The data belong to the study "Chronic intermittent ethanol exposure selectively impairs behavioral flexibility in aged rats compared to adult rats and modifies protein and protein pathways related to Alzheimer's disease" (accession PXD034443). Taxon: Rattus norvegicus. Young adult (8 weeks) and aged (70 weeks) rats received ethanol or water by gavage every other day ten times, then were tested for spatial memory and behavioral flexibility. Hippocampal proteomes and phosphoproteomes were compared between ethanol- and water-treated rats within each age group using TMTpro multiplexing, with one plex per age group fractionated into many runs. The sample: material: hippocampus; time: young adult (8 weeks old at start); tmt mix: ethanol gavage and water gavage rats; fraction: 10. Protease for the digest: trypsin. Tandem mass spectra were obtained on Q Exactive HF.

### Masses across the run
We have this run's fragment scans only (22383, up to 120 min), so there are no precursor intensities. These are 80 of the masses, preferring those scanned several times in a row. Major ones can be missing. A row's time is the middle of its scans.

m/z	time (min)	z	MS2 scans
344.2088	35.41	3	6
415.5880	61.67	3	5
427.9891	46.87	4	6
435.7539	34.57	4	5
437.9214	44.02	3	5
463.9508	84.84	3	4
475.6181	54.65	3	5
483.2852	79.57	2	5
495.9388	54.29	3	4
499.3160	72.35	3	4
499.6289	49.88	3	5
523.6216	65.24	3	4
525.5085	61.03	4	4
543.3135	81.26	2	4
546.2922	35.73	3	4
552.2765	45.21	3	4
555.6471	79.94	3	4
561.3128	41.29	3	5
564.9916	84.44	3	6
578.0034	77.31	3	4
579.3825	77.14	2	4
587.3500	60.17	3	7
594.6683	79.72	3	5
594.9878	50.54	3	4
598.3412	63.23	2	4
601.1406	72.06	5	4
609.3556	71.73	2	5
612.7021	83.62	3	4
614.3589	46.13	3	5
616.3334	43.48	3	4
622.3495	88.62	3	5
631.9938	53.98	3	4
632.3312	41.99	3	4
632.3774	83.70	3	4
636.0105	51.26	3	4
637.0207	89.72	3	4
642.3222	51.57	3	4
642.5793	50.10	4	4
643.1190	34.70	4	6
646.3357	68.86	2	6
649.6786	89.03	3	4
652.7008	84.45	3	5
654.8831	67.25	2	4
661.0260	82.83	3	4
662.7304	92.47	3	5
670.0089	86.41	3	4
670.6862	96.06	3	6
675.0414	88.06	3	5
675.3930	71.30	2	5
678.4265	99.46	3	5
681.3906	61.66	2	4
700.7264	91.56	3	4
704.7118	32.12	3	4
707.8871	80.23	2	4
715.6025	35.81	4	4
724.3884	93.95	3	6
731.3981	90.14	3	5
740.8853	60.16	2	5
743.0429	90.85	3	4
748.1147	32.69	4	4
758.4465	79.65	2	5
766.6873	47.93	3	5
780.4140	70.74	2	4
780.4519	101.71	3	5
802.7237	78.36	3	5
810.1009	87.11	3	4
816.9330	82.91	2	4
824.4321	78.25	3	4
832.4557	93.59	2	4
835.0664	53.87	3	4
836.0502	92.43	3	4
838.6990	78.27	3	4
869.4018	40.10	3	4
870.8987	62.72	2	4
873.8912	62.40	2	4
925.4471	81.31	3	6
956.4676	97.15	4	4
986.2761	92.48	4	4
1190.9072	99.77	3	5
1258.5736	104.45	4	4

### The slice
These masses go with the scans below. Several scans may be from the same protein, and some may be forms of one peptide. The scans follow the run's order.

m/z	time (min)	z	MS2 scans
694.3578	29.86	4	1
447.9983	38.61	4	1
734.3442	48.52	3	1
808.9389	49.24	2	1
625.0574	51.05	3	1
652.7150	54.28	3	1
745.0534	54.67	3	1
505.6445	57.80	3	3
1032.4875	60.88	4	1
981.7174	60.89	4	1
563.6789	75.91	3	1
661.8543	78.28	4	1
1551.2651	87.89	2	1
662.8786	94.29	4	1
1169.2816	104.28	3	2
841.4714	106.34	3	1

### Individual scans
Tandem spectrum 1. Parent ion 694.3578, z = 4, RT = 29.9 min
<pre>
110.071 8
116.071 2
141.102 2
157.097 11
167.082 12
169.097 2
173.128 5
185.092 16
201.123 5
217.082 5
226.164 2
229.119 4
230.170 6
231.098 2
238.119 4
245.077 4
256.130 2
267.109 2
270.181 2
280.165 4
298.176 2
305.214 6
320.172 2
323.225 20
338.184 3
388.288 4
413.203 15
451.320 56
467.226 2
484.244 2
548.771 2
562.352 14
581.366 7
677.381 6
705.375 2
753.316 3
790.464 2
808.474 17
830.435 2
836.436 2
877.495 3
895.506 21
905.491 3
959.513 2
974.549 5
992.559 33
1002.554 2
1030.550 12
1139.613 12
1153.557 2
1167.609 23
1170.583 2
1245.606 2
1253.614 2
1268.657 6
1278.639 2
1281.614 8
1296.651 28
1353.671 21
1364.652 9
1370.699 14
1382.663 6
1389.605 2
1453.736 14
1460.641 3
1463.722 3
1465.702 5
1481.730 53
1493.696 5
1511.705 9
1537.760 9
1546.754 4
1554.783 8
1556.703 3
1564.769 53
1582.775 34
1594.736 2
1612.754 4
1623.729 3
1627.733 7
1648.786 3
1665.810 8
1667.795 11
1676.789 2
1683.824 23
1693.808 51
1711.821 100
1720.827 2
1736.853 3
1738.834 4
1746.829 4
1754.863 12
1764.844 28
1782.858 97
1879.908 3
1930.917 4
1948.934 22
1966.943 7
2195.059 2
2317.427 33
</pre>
Best candidate: [+304.2071]-VTHETSAHEGQTEAPSIDEK[+304.2071]
Reliability: 0.99
Protein: Ubiquitin carboxyl-terminal hydrolase isozyme L3 (Uchl3, Q91Y78)
Fragment annotation:
451.32  y1
226.16  y1++
808.47  y4
895.51  y5
992.56  y6
959.51  b6
1030.55  b7
1167.61  b8
1296.65  b9
1353.67  b10
1481.73  b11
1582.78  b12
1711.82  b13
1782.86  b14
1879.91  b15
1966.94  b16
2195.06  b18
562.35  y2-H2O
677.38  y3-H2O
790.46  y4-H2O
877.50  y5-H2O
974.55  y6-H2O
1278.64  b9-H2O
1463.72  b11-H2O
1564.77  b12-H2O
1693.81  b13-H2O
1764.84  b14-H2O
1948.93  b16-H2O
1153.56  b19-H2O++
1002.55  a7
1139.61  a8
1268.66  a9
1453.74  a11
1554.78  a12
1683.82  a13
1754.86  a14
141.10  internal-AP-CO
157.10  internal-PS-CO
167.08  internal-PS-H2O
169.10  internal-AP
173.13  internal-SI-CO
185.09  internal-PS
201.12  internal-SI
217.08  internal-DE-CO
229.12  internal-ID
231.10  internal-ET
238.12  internal-APS-H2O
245.08  internal-DE
256.13  internal-APS
267.11  internal-HE
280.17  internal-PSI-H2O
298.18  internal-PSI
413.20  internal-PSID
110.07  imm(H)
305.21  cleaved tag

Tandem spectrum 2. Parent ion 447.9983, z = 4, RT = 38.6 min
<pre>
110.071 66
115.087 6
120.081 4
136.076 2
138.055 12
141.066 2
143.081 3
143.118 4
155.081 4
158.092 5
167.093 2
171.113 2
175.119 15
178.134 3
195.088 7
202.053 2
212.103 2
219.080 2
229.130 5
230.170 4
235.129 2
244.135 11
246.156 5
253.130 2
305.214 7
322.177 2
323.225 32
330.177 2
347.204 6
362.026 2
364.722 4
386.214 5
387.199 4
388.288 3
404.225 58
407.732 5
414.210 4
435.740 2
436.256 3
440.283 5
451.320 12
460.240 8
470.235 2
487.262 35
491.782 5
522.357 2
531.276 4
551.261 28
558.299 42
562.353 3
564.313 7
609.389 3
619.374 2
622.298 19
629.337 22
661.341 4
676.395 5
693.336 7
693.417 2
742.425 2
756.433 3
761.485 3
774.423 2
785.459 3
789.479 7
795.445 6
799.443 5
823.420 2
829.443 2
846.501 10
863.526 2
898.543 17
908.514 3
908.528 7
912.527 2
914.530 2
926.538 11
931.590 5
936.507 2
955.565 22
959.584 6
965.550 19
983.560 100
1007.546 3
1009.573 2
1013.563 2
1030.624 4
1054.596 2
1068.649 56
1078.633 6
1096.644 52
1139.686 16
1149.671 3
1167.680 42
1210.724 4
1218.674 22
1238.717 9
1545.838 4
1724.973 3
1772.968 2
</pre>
Best candidate: [+304.2071]-HGGSLGLGLAAM[+15.9949]GTAR
Reliability: 0.99
Protein: 26S proteasome non-ATPase regulatory subunit 1 (Psmd1, O88761)
Fragment annotation:
175.12  y1
246.16  y2
347.20  y3
404.23  y4
551.26  y5
622.30  y6
693.34  y7
322.18  b4++
756.43  b5
926.54  b7
983.56  b8
1096.64  b9
1167.68  b10
1238.72  b11
158.09  y1-NH3
229.13  y2-NH3
330.18  y3-NH3
386.21  y4-H2O
387.20  y4-NH3
487.26  y5-CH4SO
558.30  y6-CH4SO
629.34  y7-CH4SO
742.43  y8-CH4SO
799.44  y9-CH4SO
912.53  y10-CH4SO
795.45  b6-H2O
908.53  b7-H2O
965.55  b8-H2O
1078.63  b9-H2O
1149.67  b10-H2O
898.54  a7
955.57  a8
1068.65  a9
1139.69  a10
1210.72  a11
115.09  internal-AA-CO
143.08  internal-AA
143.12  internal-LG-CO
171.11  internal-LG
219.08  internal-AM[+15.9949]
110.07  imm(H)
305.21  cleaved tag

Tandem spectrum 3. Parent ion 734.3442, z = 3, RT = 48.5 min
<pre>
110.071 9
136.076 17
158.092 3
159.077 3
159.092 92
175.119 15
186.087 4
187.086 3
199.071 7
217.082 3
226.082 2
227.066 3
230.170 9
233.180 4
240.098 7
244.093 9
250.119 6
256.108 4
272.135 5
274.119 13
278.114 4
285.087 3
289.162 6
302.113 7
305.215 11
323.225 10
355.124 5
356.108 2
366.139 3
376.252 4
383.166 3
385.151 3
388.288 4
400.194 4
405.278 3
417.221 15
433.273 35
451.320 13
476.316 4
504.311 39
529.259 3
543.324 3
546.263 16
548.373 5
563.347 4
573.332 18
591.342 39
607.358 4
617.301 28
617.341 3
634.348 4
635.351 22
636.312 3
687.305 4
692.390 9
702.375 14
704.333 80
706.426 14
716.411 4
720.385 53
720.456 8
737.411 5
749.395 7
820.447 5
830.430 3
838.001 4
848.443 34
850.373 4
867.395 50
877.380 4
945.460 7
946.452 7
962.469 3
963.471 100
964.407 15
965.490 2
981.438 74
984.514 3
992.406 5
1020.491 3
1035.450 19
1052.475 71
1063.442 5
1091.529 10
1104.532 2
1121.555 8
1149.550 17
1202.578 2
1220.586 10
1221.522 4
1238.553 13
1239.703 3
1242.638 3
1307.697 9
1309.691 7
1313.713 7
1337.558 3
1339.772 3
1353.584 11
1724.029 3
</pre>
Best candidate: [+304.2071]-QASEQN[+0.9840]WANYSAEQNR
Reliability: 0.99
Protein: Gap junction alpha-1 protein (Gja1, P08050)
Fragment annotation:
175.12  y1
289.16  y2
417.22  y3
546.26  y4
617.30  y5
704.33  y6
867.40  y7
981.44  y8
1052.48  y9
1238.55  y10
1353.58  y11
433.27  b1
504.31  b2
591.34  b3
720.39  b4
848.44  b5
963.47  b6
1149.55  b7
1220.59  b8
158.09  y1-NH3
272.14  y2-NH3
400.19  y3-NH3
687.31  y6-NH3
850.37  y7-NH3
964.41  y8-NH3
1035.45  y9-NH3
1221.52  y10-NH3
573.33  b3-H2O
702.38  b4-H2O
830.43  b5-H2O
945.46  b6-H2O
946.45  b6-NH3
1202.58  b8-H2O
405.28  a1
476.32  a2
563.35  a3
692.39  a4
820.45  a5
1121.56  a7
159.08  internal-AS
186.09  internal-AN
199.07  internal-SE-H2O
217.08  internal-SE
244.09  internal-QN[+0.9840]
250.12  internal-NY-CO
274.12  internal-N[+0.9840]W-CO
278.11  internal-NY
302.11  internal-N[+0.9840]W
136.08  imm(Y)
159.09  imm(W)
305.22  cleaved tag

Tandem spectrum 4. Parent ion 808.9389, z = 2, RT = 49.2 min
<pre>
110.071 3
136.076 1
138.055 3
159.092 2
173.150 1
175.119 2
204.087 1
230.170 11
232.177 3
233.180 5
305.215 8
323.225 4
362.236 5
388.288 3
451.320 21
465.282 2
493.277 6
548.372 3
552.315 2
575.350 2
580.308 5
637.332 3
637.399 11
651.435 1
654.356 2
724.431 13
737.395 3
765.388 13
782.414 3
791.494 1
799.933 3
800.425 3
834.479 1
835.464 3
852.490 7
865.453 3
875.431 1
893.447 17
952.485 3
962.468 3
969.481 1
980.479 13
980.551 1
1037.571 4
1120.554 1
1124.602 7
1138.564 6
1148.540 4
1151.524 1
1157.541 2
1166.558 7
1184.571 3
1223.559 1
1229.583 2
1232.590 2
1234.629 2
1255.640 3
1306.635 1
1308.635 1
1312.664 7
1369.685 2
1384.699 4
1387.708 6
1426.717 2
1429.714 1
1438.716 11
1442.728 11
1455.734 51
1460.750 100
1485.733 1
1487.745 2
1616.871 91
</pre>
Best candidate: [+304.2071]-GMSGQQSWK[+304.2071]
Reliability: 0.99
Protein: Protein transport protein sec16 (Sec16a, A0A8I5ZTA3)
Fragment annotation:
451.32  y1
637.40  y2
724.43  y3
852.49  y4
980.55  y5
1037.57  y6
1124.60  y7
1255.64  y8
362.24  b1
493.28  b2
580.31  b3
637.33  b4
765.39  b5
893.45  b6
980.48  b7
1166.56  b8
834.48  y4-H2O
835.46  y4-NH3
875.43  b6-H2O
962.47  b7-H2O
1148.54  b8-H2O
465.28  a2
552.32  a3
737.40  a5
865.45  a6
952.49  a7
1138.56  a8
799.93  prec-H2O++
800.43  prec-NH3++
1616.87  prec
159.09  imm(W)
305.22  cleaved tag

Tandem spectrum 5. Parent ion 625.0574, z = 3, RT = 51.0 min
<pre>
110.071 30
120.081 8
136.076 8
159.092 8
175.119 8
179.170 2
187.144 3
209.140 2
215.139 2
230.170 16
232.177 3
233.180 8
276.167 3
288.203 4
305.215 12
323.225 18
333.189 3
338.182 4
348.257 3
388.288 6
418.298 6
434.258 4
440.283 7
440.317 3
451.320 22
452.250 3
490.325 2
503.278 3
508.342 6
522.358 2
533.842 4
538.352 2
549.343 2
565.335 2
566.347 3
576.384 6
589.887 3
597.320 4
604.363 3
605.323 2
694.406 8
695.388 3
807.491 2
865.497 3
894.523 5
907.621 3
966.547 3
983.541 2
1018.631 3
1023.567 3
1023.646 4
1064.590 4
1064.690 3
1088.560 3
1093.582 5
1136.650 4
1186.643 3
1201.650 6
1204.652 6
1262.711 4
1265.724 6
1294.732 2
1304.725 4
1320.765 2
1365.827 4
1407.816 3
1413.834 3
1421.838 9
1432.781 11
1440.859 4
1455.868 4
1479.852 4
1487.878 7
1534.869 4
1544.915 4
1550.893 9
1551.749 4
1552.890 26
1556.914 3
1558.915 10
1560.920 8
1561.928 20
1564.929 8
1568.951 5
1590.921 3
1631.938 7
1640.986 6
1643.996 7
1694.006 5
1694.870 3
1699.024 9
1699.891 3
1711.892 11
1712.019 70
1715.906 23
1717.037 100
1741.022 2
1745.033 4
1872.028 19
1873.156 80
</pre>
Best candidate: [+304.2071]-LK[+304.2071]ESIGEGK[+304.2071]
Reliability: 0.90
Protein: Myelin-oligodendrocyte glycoprotein (Mog, Q63345)
Fragment annotation:
451.32  y1
508.34  y2
694.41  y4
807.49  y5
894.52  y6
1023.57  y7
1455.87  y8
418.30  b1
490.33  b3++
533.84  b4++
1365.83  b7
503.28  y7-H2O++
1873.16  prec
305.22  cleaved tag

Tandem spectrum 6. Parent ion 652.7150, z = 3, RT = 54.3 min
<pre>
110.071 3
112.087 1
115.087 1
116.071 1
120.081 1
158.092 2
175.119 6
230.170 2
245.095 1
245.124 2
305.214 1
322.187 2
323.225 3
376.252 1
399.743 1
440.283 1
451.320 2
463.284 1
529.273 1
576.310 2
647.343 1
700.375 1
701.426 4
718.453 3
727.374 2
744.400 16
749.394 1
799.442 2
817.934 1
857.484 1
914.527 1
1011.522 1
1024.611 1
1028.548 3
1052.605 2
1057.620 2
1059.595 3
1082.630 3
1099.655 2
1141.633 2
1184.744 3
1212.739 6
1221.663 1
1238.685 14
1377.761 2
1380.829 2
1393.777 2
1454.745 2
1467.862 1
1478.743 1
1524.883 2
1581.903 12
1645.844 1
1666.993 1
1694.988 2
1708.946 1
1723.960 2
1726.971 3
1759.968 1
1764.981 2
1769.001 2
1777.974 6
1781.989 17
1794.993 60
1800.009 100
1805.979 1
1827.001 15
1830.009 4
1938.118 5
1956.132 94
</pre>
Best candidate: [+304.2071]-ASVRPLNGLPASGGLSR
Reliability: 0.99
Protein: RCG57798, isoform CRA_a (rCG_57798, A6JHL9)
Fragment annotation:
175.12  y1
576.31  y6
647.34  y7
744.40  y8
857.48  y9
1028.55  y11
1141.63  y12
1238.69  y13
376.25  b1
463.28  b2
718.45  b4
1099.66  b8
1212.74  b9
1380.83  b11
1467.86  b12
1524.88  b13
1581.90  b14
1694.99  b15
158.09  y1-NH3
245.12  y2-NH3
727.37  y8-NH3
1011.52  y11-NH3
1221.66  y13-NH3
1377.76  y14-NH3
701.43  b4-NH3
399.74  b5-NH3++
1082.63  b8-NH3
1764.98  b16-NH3
1184.74  a9
1666.99  a15
1956.13  prec
112.09  imm(R-NH3)
305.21  cleaved tag

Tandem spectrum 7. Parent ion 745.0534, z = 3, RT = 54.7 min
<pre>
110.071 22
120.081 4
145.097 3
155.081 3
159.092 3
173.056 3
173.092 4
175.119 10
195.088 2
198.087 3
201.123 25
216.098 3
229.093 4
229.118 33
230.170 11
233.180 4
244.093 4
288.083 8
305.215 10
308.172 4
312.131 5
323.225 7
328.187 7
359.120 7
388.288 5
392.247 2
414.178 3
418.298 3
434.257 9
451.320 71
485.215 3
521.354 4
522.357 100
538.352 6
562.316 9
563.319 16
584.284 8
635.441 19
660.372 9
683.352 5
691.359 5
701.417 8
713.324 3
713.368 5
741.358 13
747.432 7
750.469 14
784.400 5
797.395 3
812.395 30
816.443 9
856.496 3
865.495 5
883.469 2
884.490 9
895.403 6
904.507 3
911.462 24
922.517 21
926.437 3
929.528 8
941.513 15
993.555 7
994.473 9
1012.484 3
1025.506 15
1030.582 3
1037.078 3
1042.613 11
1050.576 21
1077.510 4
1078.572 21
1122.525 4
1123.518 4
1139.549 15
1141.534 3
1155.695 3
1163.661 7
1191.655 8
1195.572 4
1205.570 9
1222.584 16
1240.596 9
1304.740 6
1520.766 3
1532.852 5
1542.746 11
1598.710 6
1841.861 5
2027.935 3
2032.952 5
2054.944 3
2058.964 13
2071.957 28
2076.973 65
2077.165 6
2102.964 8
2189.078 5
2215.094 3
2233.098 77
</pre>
Best candidate: VEVFEHAVNNTAGDDLAK[+304.2071]
Reliability: 0.99
Protein: Serine/threonine-protein kinase mTOR (Mtor, P42346)
Fragment annotation:
451.32  y1
522.36  y2
635.44  y3
750.47  y4
865.50  y5
922.52  y6
993.56  y7
229.12  b2
328.19  b3
741.36  b6
812.40  b7
911.46  b8
1025.51  b9
1139.55  b10
1240.60  b11
1598.71  b15
904.51  y6-H2O
1122.53  b10-NH3
1222.58  b11-H2O
201.12  a2
784.40  a7
883.47  a8
145.10  internal-TA-CO
155.08  internal-TA-H2O
173.06  internal-GD
173.09  internal-TA
198.09  internal-NT-H2O
216.10  internal-NT
229.09  internal-NN
244.09  internal-AGD
288.08  internal-GDD
308.17  internal-HAV
359.12  internal-AGDD
414.18  internal-FEH
485.22  internal-FEHA
110.07  imm(H)
120.08  imm(F)
305.22  cleaved tag

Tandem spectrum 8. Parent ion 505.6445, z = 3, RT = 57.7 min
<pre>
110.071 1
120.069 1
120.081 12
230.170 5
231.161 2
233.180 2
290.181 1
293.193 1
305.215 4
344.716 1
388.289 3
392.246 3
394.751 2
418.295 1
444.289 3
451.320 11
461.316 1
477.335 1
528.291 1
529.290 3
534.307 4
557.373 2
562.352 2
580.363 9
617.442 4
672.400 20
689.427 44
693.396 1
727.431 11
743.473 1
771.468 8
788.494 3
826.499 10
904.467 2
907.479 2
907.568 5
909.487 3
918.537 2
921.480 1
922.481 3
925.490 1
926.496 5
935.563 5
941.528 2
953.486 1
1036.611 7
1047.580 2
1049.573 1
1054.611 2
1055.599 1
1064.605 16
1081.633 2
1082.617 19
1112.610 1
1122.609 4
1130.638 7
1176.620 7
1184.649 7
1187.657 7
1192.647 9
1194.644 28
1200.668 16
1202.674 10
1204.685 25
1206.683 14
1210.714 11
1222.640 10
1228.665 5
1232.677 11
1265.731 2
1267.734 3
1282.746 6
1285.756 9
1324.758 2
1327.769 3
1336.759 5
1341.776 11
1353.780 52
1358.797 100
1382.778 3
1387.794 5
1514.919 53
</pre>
Best candidate: [+304.2071]-RLDVFEK[+304.2071]
Reliability: 0.99
Protein: 26S proteasome non-ATPase regulatory subunit 1 (Psmd1, O88761)
Fragment annotation:
451.32  y1
580.36  y2
727.43  y3
826.50  y4
941.53  y5
1054.61  y6
461.32  b1
231.16  b1++
689.43  b3
788.49  b4
394.75  b4++
935.56  b5
1064.61  b6
562.35  y2-H2O
557.37  b2-NH3
672.40  b3-NH3
771.47  b4-NH3
918.54  b5-NH3
1047.58  b6-NH3
907.57  a5
1036.61  a6
1514.92  prec
120.08  imm(F)
305.22  cleaved tag

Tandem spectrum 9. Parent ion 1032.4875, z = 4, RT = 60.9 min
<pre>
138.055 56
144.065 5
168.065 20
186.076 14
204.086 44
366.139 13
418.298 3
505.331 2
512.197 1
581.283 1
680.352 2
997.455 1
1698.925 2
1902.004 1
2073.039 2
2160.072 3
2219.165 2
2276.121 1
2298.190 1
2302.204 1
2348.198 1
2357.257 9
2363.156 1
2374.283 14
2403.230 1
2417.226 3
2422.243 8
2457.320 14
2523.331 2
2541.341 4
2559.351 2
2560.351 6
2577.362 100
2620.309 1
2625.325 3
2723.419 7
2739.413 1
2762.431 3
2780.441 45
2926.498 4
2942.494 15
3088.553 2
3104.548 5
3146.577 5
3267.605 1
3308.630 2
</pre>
Best candidate: [+304.2071]-ISPGK[+304.2071]NATGMEVGWYR with an N-glycan of about 1753 Da, composition not settled
Reliability: 0.90
Protein: Myelin-oligodendrocyte glycoprotein (Mog, Q63345)
Fragment annotation:
581.28  y4
680.35  y5
997.46  y8
418.30  b1
505.33  b2
138.06  HexNAc fragment
144.07  HexNAc fragment
168.07  HexNAc-2H2O
186.08  HexNAc-H2O
204.09  HexNAc
366.14  HexHexNAc
512.20  HexHexNAcFuc
2374.28  Y0
2577.36  Y1
2723.42  Y1+Fuc
2780.44  Y2
2926.50  Y2+Fuc
2942.49  Y3
3104.55  Y4

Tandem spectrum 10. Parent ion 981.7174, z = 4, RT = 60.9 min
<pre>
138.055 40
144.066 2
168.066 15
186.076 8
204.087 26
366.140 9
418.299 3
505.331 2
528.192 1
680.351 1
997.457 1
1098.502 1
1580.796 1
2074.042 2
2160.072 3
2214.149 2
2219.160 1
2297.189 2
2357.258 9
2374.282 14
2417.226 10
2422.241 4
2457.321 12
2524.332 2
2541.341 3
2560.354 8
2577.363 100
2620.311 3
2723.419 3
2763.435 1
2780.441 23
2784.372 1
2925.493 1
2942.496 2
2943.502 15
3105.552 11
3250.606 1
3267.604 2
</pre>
Best candidate: [+304.2071]-ISPGK[+304.2071]NATGMEVGWYR, glycosylated (about 1550 Da of glycan, composition uncertain)
Reliability: 0.90
Protein: Myelin-oligodendrocyte glycoprotein (Mog, Q63345)
Fragment annotation:
680.35  y5
997.46  y8
1098.50  y9
418.30  b1
505.33  b2
138.06  HexNAc fragment
144.07  HexNAc fragment
168.07  HexNAc-2H2O
186.08  HexNAc-H2O
204.09  HexNAc
366.14  HexHexNAc
528.19  Hex2HexNAc
2374.28  Y0
2577.36  Y1
2723.42  Y1+Fuc
2780.44  Y2
2942.50  Y3

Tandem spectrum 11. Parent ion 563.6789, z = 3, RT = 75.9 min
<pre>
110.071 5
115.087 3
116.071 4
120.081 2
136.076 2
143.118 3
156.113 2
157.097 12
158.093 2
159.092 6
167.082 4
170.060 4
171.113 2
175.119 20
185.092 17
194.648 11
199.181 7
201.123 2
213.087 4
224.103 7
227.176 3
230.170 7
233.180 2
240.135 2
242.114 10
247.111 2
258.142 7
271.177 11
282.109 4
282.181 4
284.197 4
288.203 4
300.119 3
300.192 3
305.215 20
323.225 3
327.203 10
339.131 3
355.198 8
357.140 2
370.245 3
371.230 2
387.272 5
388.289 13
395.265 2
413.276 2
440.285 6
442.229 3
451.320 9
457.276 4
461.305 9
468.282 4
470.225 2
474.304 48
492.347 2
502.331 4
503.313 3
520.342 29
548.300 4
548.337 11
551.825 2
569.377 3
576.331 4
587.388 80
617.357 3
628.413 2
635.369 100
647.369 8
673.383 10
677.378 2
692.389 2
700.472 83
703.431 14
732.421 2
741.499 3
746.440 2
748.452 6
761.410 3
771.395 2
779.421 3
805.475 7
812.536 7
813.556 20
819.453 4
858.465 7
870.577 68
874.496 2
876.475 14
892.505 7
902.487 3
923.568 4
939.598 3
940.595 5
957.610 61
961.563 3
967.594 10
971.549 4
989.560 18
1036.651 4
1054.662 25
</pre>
Best candidate: SK[+304.2071]DPSGLLISVIR
Reliability: 0.99
Protein: Exocyst complex component 4 (Exoc4, Q62824)
Fragment annotation:
175.12  y1
288.20  y2
387.27  y3
474.30  y4
587.39  y5
700.47  y6
813.56  y7
870.58  y8
957.61  y9
1054.66  y10
520.34  b2
635.37  b3
732.42  b4
819.45  b5
876.48  b6
989.56  b7
551.83  b8++
158.09  y1-NH3
271.18  y2-NH3
370.25  y3-NH3
457.28  y4-NH3
569.38  y5-H2O
939.60  y9-H2O
1036.65  y10-H2O
502.33  b2-H2O
503.31  b2-NH3
617.36  b3-H2O
858.47  b6-H2O
971.55  b7-H2O
492.35  a2
961.56  a7
143.12  internal-GL-CO
157.10  internal-PS-CO
167.08  internal-PS-H2O
171.11  internal-GL
185.09  internal-PS
199.18  internal-LL-CO
201.12  internal-IS
213.09  internal-DP
224.10  internal-PSG-H2O
227.18  internal-LL
242.11  internal-PSG
282.11  internal-DPS-H2O
282.18  internal-ISV-H2O
284.20  internal-GLL
300.12  internal-DPS
300.19  internal-ISV
355.20  internal-PSGL
357.14  internal-DPSG
371.23  internal-SGLL
413.28  internal-LISV
468.28  internal-PSGLL
548.34  internal-K[+304.2071]D
305.22  cleaved tag

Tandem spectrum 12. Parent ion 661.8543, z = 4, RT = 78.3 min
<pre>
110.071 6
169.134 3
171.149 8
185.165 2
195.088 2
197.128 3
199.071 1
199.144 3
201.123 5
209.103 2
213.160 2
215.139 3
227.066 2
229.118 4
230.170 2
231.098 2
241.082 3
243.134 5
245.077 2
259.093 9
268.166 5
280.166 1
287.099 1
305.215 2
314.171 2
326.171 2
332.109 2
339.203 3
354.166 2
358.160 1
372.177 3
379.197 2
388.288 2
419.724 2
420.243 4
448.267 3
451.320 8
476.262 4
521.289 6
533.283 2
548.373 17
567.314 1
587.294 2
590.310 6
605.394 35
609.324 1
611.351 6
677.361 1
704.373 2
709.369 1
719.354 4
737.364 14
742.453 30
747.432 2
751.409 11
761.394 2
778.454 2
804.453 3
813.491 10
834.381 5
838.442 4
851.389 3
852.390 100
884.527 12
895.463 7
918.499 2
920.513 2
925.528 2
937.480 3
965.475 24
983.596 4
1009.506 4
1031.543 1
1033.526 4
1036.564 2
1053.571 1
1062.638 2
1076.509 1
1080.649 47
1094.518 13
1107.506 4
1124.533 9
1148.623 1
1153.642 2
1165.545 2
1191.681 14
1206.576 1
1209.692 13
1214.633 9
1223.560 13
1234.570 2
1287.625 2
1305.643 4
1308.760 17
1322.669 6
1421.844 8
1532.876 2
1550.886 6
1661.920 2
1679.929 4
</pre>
Best candidate: [+304.2071]-DTSEDIEELVEPVAAHGPK[+304.2071]
Reliability: 0.99
Protein: 26S proteasome non-ATPase regulatory subunit 1 (Psmd1, O88761)
Fragment annotation:
451.32  y1
548.37  y2
605.39  y3
742.45  y4
813.49  y5
884.53  y6
983.60  y7
1080.65  y8
1209.69  y9
1308.76  y10
1421.84  y11
1550.89  y12
1679.93  y13
420.24  b1
521.29  b2
737.36  b4
852.39  b5
965.48  b6
1094.52  b7
1223.56  b8
1191.68  y9-H2O
1532.88  y12-H2O
1661.92  y13-H2O
590.31  b3-H2O
719.35  b4-H2O
834.38  b5-H2O
1076.51  b7-H2O
709.37  a4
937.48  a6
169.13  internal-PV-CO
185.17  internal-LV-CO
195.09  internal-HG
197.13  internal-PV
201.12  internal-DI-CO
209.10  internal-AH
213.16  internal-LV
215.14  internal-IE-CO
227.07  internal-ED-H2O
229.12  internal-DI
231.10  internal-EE-CO
241.08  internal-EE-H2O
243.13  internal-IE
245.08  internal-ED
259.09  internal-EE
268.17  internal-PVA
326.17  internal-VEP
332.11  internal-SED
339.20  internal-PVAA
354.17  internal-IEE-H2O
358.16  internal-EDI
372.18  internal-IEE
476.26  internal-PVAAH
533.28  internal-PVAAHG
110.07  imm(H)
305.22  cleaved tag

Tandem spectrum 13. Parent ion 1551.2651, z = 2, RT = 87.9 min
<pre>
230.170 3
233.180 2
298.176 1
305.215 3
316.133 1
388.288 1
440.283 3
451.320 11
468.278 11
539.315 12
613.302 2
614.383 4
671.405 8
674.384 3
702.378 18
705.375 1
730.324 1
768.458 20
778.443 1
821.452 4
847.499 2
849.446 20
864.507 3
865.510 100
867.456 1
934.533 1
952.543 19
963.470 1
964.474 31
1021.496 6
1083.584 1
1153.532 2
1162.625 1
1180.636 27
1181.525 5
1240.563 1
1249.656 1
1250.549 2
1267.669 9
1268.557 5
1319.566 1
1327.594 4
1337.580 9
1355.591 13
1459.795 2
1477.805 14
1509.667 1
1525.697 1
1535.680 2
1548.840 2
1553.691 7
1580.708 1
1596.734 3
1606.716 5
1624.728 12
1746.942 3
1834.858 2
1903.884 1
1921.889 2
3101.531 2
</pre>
Best candidate: [+304.2071]-YAYFN[+0.9840]GC[+57.0215]SSPTAPLSPMSPPGYK[+304.2071]
Reliability: 0.99
Protein: Gap junction alpha-1 protein (Gja1, P08050)
Fragment annotation:
451.32  y1
614.38  y2
671.41  y3
768.46  y4
865.51  y5
952.54  y6
1083.58  y7
1180.64  y8
1267.67  y9
1477.81  y11
1548.84  y12
1746.94  y14
468.28  b1
539.32  b2
702.38  b3
849.45  b4
964.47  b5
1021.50  b6
1181.53  b7
1268.56  b8
1355.59  b9
1553.69  b11
1624.73  b12
1834.86  b14
1921.89  b15
934.53  y6-H2O
1162.63  y8-H2O
1249.66  y9-H2O
1459.80  y11-H2O
1250.55  b8-H2O
1337.58  b9-H2O
1535.68  b11-H2O
1606.72  b12-H2O
1903.88  b15-H2O
440.28  a1
674.38  a3
821.45  a4
1153.53  a7
1240.56  a8
1327.59  a9
1525.70  a11
1596.73  a12
3101.53  prec
298.18  internal-PLS
316.13  internal-SPM
613.30  internal-PLSPMS
305.22  cleaved tag

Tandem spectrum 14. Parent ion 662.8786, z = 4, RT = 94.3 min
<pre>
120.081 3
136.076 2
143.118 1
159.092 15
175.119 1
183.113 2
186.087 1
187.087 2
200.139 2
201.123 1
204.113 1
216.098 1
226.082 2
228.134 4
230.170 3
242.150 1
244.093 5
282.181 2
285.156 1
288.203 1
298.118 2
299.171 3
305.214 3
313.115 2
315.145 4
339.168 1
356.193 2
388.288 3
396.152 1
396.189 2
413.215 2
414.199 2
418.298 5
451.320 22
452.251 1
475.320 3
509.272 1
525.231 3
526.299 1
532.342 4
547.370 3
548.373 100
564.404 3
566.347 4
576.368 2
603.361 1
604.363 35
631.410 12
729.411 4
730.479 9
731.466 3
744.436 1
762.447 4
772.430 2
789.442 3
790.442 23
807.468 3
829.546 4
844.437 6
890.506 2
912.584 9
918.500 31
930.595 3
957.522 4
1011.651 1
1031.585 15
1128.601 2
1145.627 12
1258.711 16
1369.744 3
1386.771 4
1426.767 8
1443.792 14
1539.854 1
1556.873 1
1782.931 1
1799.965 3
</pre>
Best candidate: [+304.2071]-LGEWQLNLQGINESTIPK[+304.2071]
Reliability: 0.99
Protein: Serine/threonine-protein kinase mTOR (Mtor, P42346)
Fragment annotation:
451.32  y1
548.37  y2
603.36  y8++
418.30  b1
475.32  b2
604.36  b3
790.44  b4
918.50  b5
1031.59  b6
1145.63  b7
1258.71  b8
1386.77  b9
1443.79  b10
1556.87  b11
1799.97  b13
772.43  b4-H2O
1128.60  b7-NH3
1369.74  b9-NH3
1426.77  b10-NH3
1539.85  b11-NH3
1782.93  b13-NH3
576.37  a3
762.45  a4
890.51  a5
186.09  internal-QG
200.14  internal-LN-CO
216.10  internal-NE-CO
226.08  internal-NE-H2O
228.13  internal-LN
242.15  internal-QL
244.09  internal-NE
285.16  internal-GIN
299.17  internal-LQG
315.15  internal-WQ
356.19  internal-QLN
413.22  internal-NLQG
414.20  internal-GINE
159.09  imm(W)
305.21  cleaved tag

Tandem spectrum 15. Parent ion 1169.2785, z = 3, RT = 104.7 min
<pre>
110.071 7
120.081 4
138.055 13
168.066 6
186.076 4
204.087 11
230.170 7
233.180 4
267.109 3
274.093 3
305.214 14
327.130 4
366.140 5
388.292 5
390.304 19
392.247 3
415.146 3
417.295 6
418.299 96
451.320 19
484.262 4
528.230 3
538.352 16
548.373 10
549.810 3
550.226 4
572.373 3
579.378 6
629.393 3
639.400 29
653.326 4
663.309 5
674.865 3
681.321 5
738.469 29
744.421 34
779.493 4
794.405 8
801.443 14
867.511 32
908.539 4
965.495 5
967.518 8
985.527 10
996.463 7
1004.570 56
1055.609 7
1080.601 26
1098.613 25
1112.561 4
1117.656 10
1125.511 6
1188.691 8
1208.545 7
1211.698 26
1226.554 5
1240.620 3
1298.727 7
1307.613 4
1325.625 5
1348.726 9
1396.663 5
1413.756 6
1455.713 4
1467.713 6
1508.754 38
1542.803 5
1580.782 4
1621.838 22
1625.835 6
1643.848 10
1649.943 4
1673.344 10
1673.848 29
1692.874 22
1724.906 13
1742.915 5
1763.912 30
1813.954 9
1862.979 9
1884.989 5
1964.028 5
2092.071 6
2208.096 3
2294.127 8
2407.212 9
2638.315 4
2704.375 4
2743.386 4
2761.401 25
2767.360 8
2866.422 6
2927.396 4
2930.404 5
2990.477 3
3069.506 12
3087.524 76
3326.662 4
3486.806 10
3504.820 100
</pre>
Best candidate: [+304.2071]-LPGGN[+0.9840]GPSILSDETVAAIC[+57.0215]C[+57.0215]ALHEVTSK[+304.2071]
Reliability: 0.99
Protein: Plakophilin 4 (Pkp4, F1M2K6)
Fragment annotation:
451.32  y1
538.35  y2
639.40  y3
738.47  y4
867.51  y5
1004.57  y6
1117.66  y7
1188.69  y8
1348.73  y9
674.87  y9++
1508.75  y10
1621.84  y11
1692.87  y12
1763.91  y13
1862.98  y14
1964.03  y15
2208.10  y17
418.30  b1
572.37  b3
629.39  b4
744.42  b5
801.44  b6
985.53  b8
1098.61  b9
1211.70  b10
1298.73  b11
1413.76  b12
1542.80  b13
1643.85  b14
1742.92  b15
1813.95  b16
1884.99  b17
967.52  b8-H2O
1080.60  b9-H2O
1625.84  b14-H2O
1724.91  b15-H2O
390.30  a1
267.11  internal-HE
327.13  internal-PGGN[+0.9840]
110.07  imm(H)
305.21  cleaved tag

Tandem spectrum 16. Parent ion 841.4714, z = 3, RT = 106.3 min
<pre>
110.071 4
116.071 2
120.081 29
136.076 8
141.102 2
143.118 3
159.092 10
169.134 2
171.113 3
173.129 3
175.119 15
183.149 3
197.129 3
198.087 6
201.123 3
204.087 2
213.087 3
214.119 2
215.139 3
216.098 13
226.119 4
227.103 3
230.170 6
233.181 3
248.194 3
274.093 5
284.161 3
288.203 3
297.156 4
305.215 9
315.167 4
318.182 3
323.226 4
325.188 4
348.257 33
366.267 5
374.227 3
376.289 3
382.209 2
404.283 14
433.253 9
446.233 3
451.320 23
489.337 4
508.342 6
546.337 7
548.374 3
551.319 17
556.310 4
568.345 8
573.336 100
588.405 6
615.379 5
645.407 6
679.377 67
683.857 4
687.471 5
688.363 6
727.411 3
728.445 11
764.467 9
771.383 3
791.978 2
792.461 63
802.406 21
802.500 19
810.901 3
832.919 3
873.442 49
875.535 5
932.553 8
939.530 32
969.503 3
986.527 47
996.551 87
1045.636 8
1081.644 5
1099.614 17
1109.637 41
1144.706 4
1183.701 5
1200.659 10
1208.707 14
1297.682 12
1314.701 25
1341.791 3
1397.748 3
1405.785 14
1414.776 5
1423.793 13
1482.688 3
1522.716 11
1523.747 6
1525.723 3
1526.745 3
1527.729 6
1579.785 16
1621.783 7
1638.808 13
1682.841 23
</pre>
Best candidate: [+304.2071]-VM[+15.9949]QLFGLVNTLLANDPTSLR
Reliability: 0.99
Protein: Serine/threonine-protein kinase mTOR (Mtor, P42346)
Fragment annotation:
175.12  y1
288.20  y2
573.34  y5
688.36  y6
802.41  y7
873.44  y8
986.53  y9
1099.61  y10
1200.66  y11
1314.70  y12
404.28  b1
551.32  b2
679.38  b3
792.46  b4
939.53  b5
996.55  b6
1109.64  b7
1208.71  b8
1423.79  b10
556.31  y5-NH3
969.50  y9-NH3
1297.68  y12-NH3
615.38  b3-CH4SO
875.54  b5-CH4SO
932.55  b6-CH4SO
1045.64  b7-CH4SO
1144.71  b8-CH4SO
1405.79  b10-H2O
376.29  a1
764.47  a4
1081.64  a7
143.12  internal-GL-CO
171.11  internal-GL
173.13  internal-SL-CO
197.13  internal-TL-H2O
198.09  internal-NT-H2O
201.12  internal-SL
213.09  internal-DP
214.12  internal-VN
215.14  internal-TL
216.10  internal-NT
297.16  internal-VNT-H2O
315.17  internal-VNT
318.18  internal-LFG
120.08  imm(F)
305.22  cleaved tag

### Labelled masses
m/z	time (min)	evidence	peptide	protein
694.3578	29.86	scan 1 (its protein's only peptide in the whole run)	[+304.2071]-VTHETSAHEGQTEAPSIDEK[+304.2071]	Uchl3 (rests on one peptide)
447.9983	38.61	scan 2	[+304.2071]-HGGSLGLGLAAM[+15.9949]GTAR	Psmd1
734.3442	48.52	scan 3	[+304.2071]-QASEQN[+0.9840]WANYSAEQNR	Gja1
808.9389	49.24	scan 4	[+304.2071]-GMSGQQSWK[+304.2071]	Sec16a
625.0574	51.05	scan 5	[+304.2071]-LK[+304.2071]ESIGEGK[+304.2071]	Mog
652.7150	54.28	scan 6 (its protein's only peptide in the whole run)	[+304.2071]-ASVRPLNGLPASGGLSR	RCG57798, isoform CRA_a (A6JHL9) (rests on one peptide)
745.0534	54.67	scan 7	VEVFEHAVNNTAGDDLAK[+304.2071]	Mtor
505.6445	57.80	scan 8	[+304.2071]-RLDVFEK[+304.2071]	Psmd1
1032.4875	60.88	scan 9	[+304.2071]-ISPGK[+304.2071]NATGMEVGWYR, glycosylated (about 1753 Da of glycan, composition uncertain)	Mog
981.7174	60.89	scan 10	[+304.2071]-ISPGK[+304.2071]NATGMEVGWYR plus an N-glycan near 1550 Da; its composition is open	Mog
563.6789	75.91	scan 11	SK[+304.2071]DPSGLLISVIR	Exoc4
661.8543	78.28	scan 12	[+304.2071]-DTSEDIEELVEPVAAHGPK[+304.2071]	Psmd1
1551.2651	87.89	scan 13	[+304.2071]-YAYFN[+0.9840]GC[+57.0215]SSPTAPLSPMSPPGYK[+304.2071]	Gja1
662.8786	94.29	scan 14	[+304.2071]-LGEWQLNLQGINESTIPK[+304.2071]	Mtor
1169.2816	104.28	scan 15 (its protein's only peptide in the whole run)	[+304.2071]-LPGGN[+0.9840]GPSILSDETVAAIC[+57.0215]C[+57.0215]ALHEVTSK[+304.2071]	Pkp4 (rests on one peptide)
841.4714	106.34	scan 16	[+304.2071]-VM[+15.9949]QLFGLVNTLLANDPTSLR	Mtor

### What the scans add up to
- Scans 2, 8 and 12: 3 peptides of 26S proteasome non-ATPase regulatory subunit 1 (Psmd1, O88761). These scans cover residues 159-165, 475-490 and 916-934 of its 953 residues.
- Scans 3 and 13: 2 peptides of Gap junction alpha-1 protein (Gja1, P08050). These scans cover residues 265-287 and 304-319 of its 382 residues.
- Scans 5, 9 and 10: 2 peptides of Myelin-oligodendrocyte glycoprotein (Mog, Q63345). These scans cover residues 53-68 and 99-107 of its 245 residues.
- Scans 7, 14 and 16: 3 peptides of Serine/threonine-protein kinase mTOR (Mtor, P42346). These scans cover residues 1754-1771, 2198-2217 and 2284-2301 of its 2549 residues.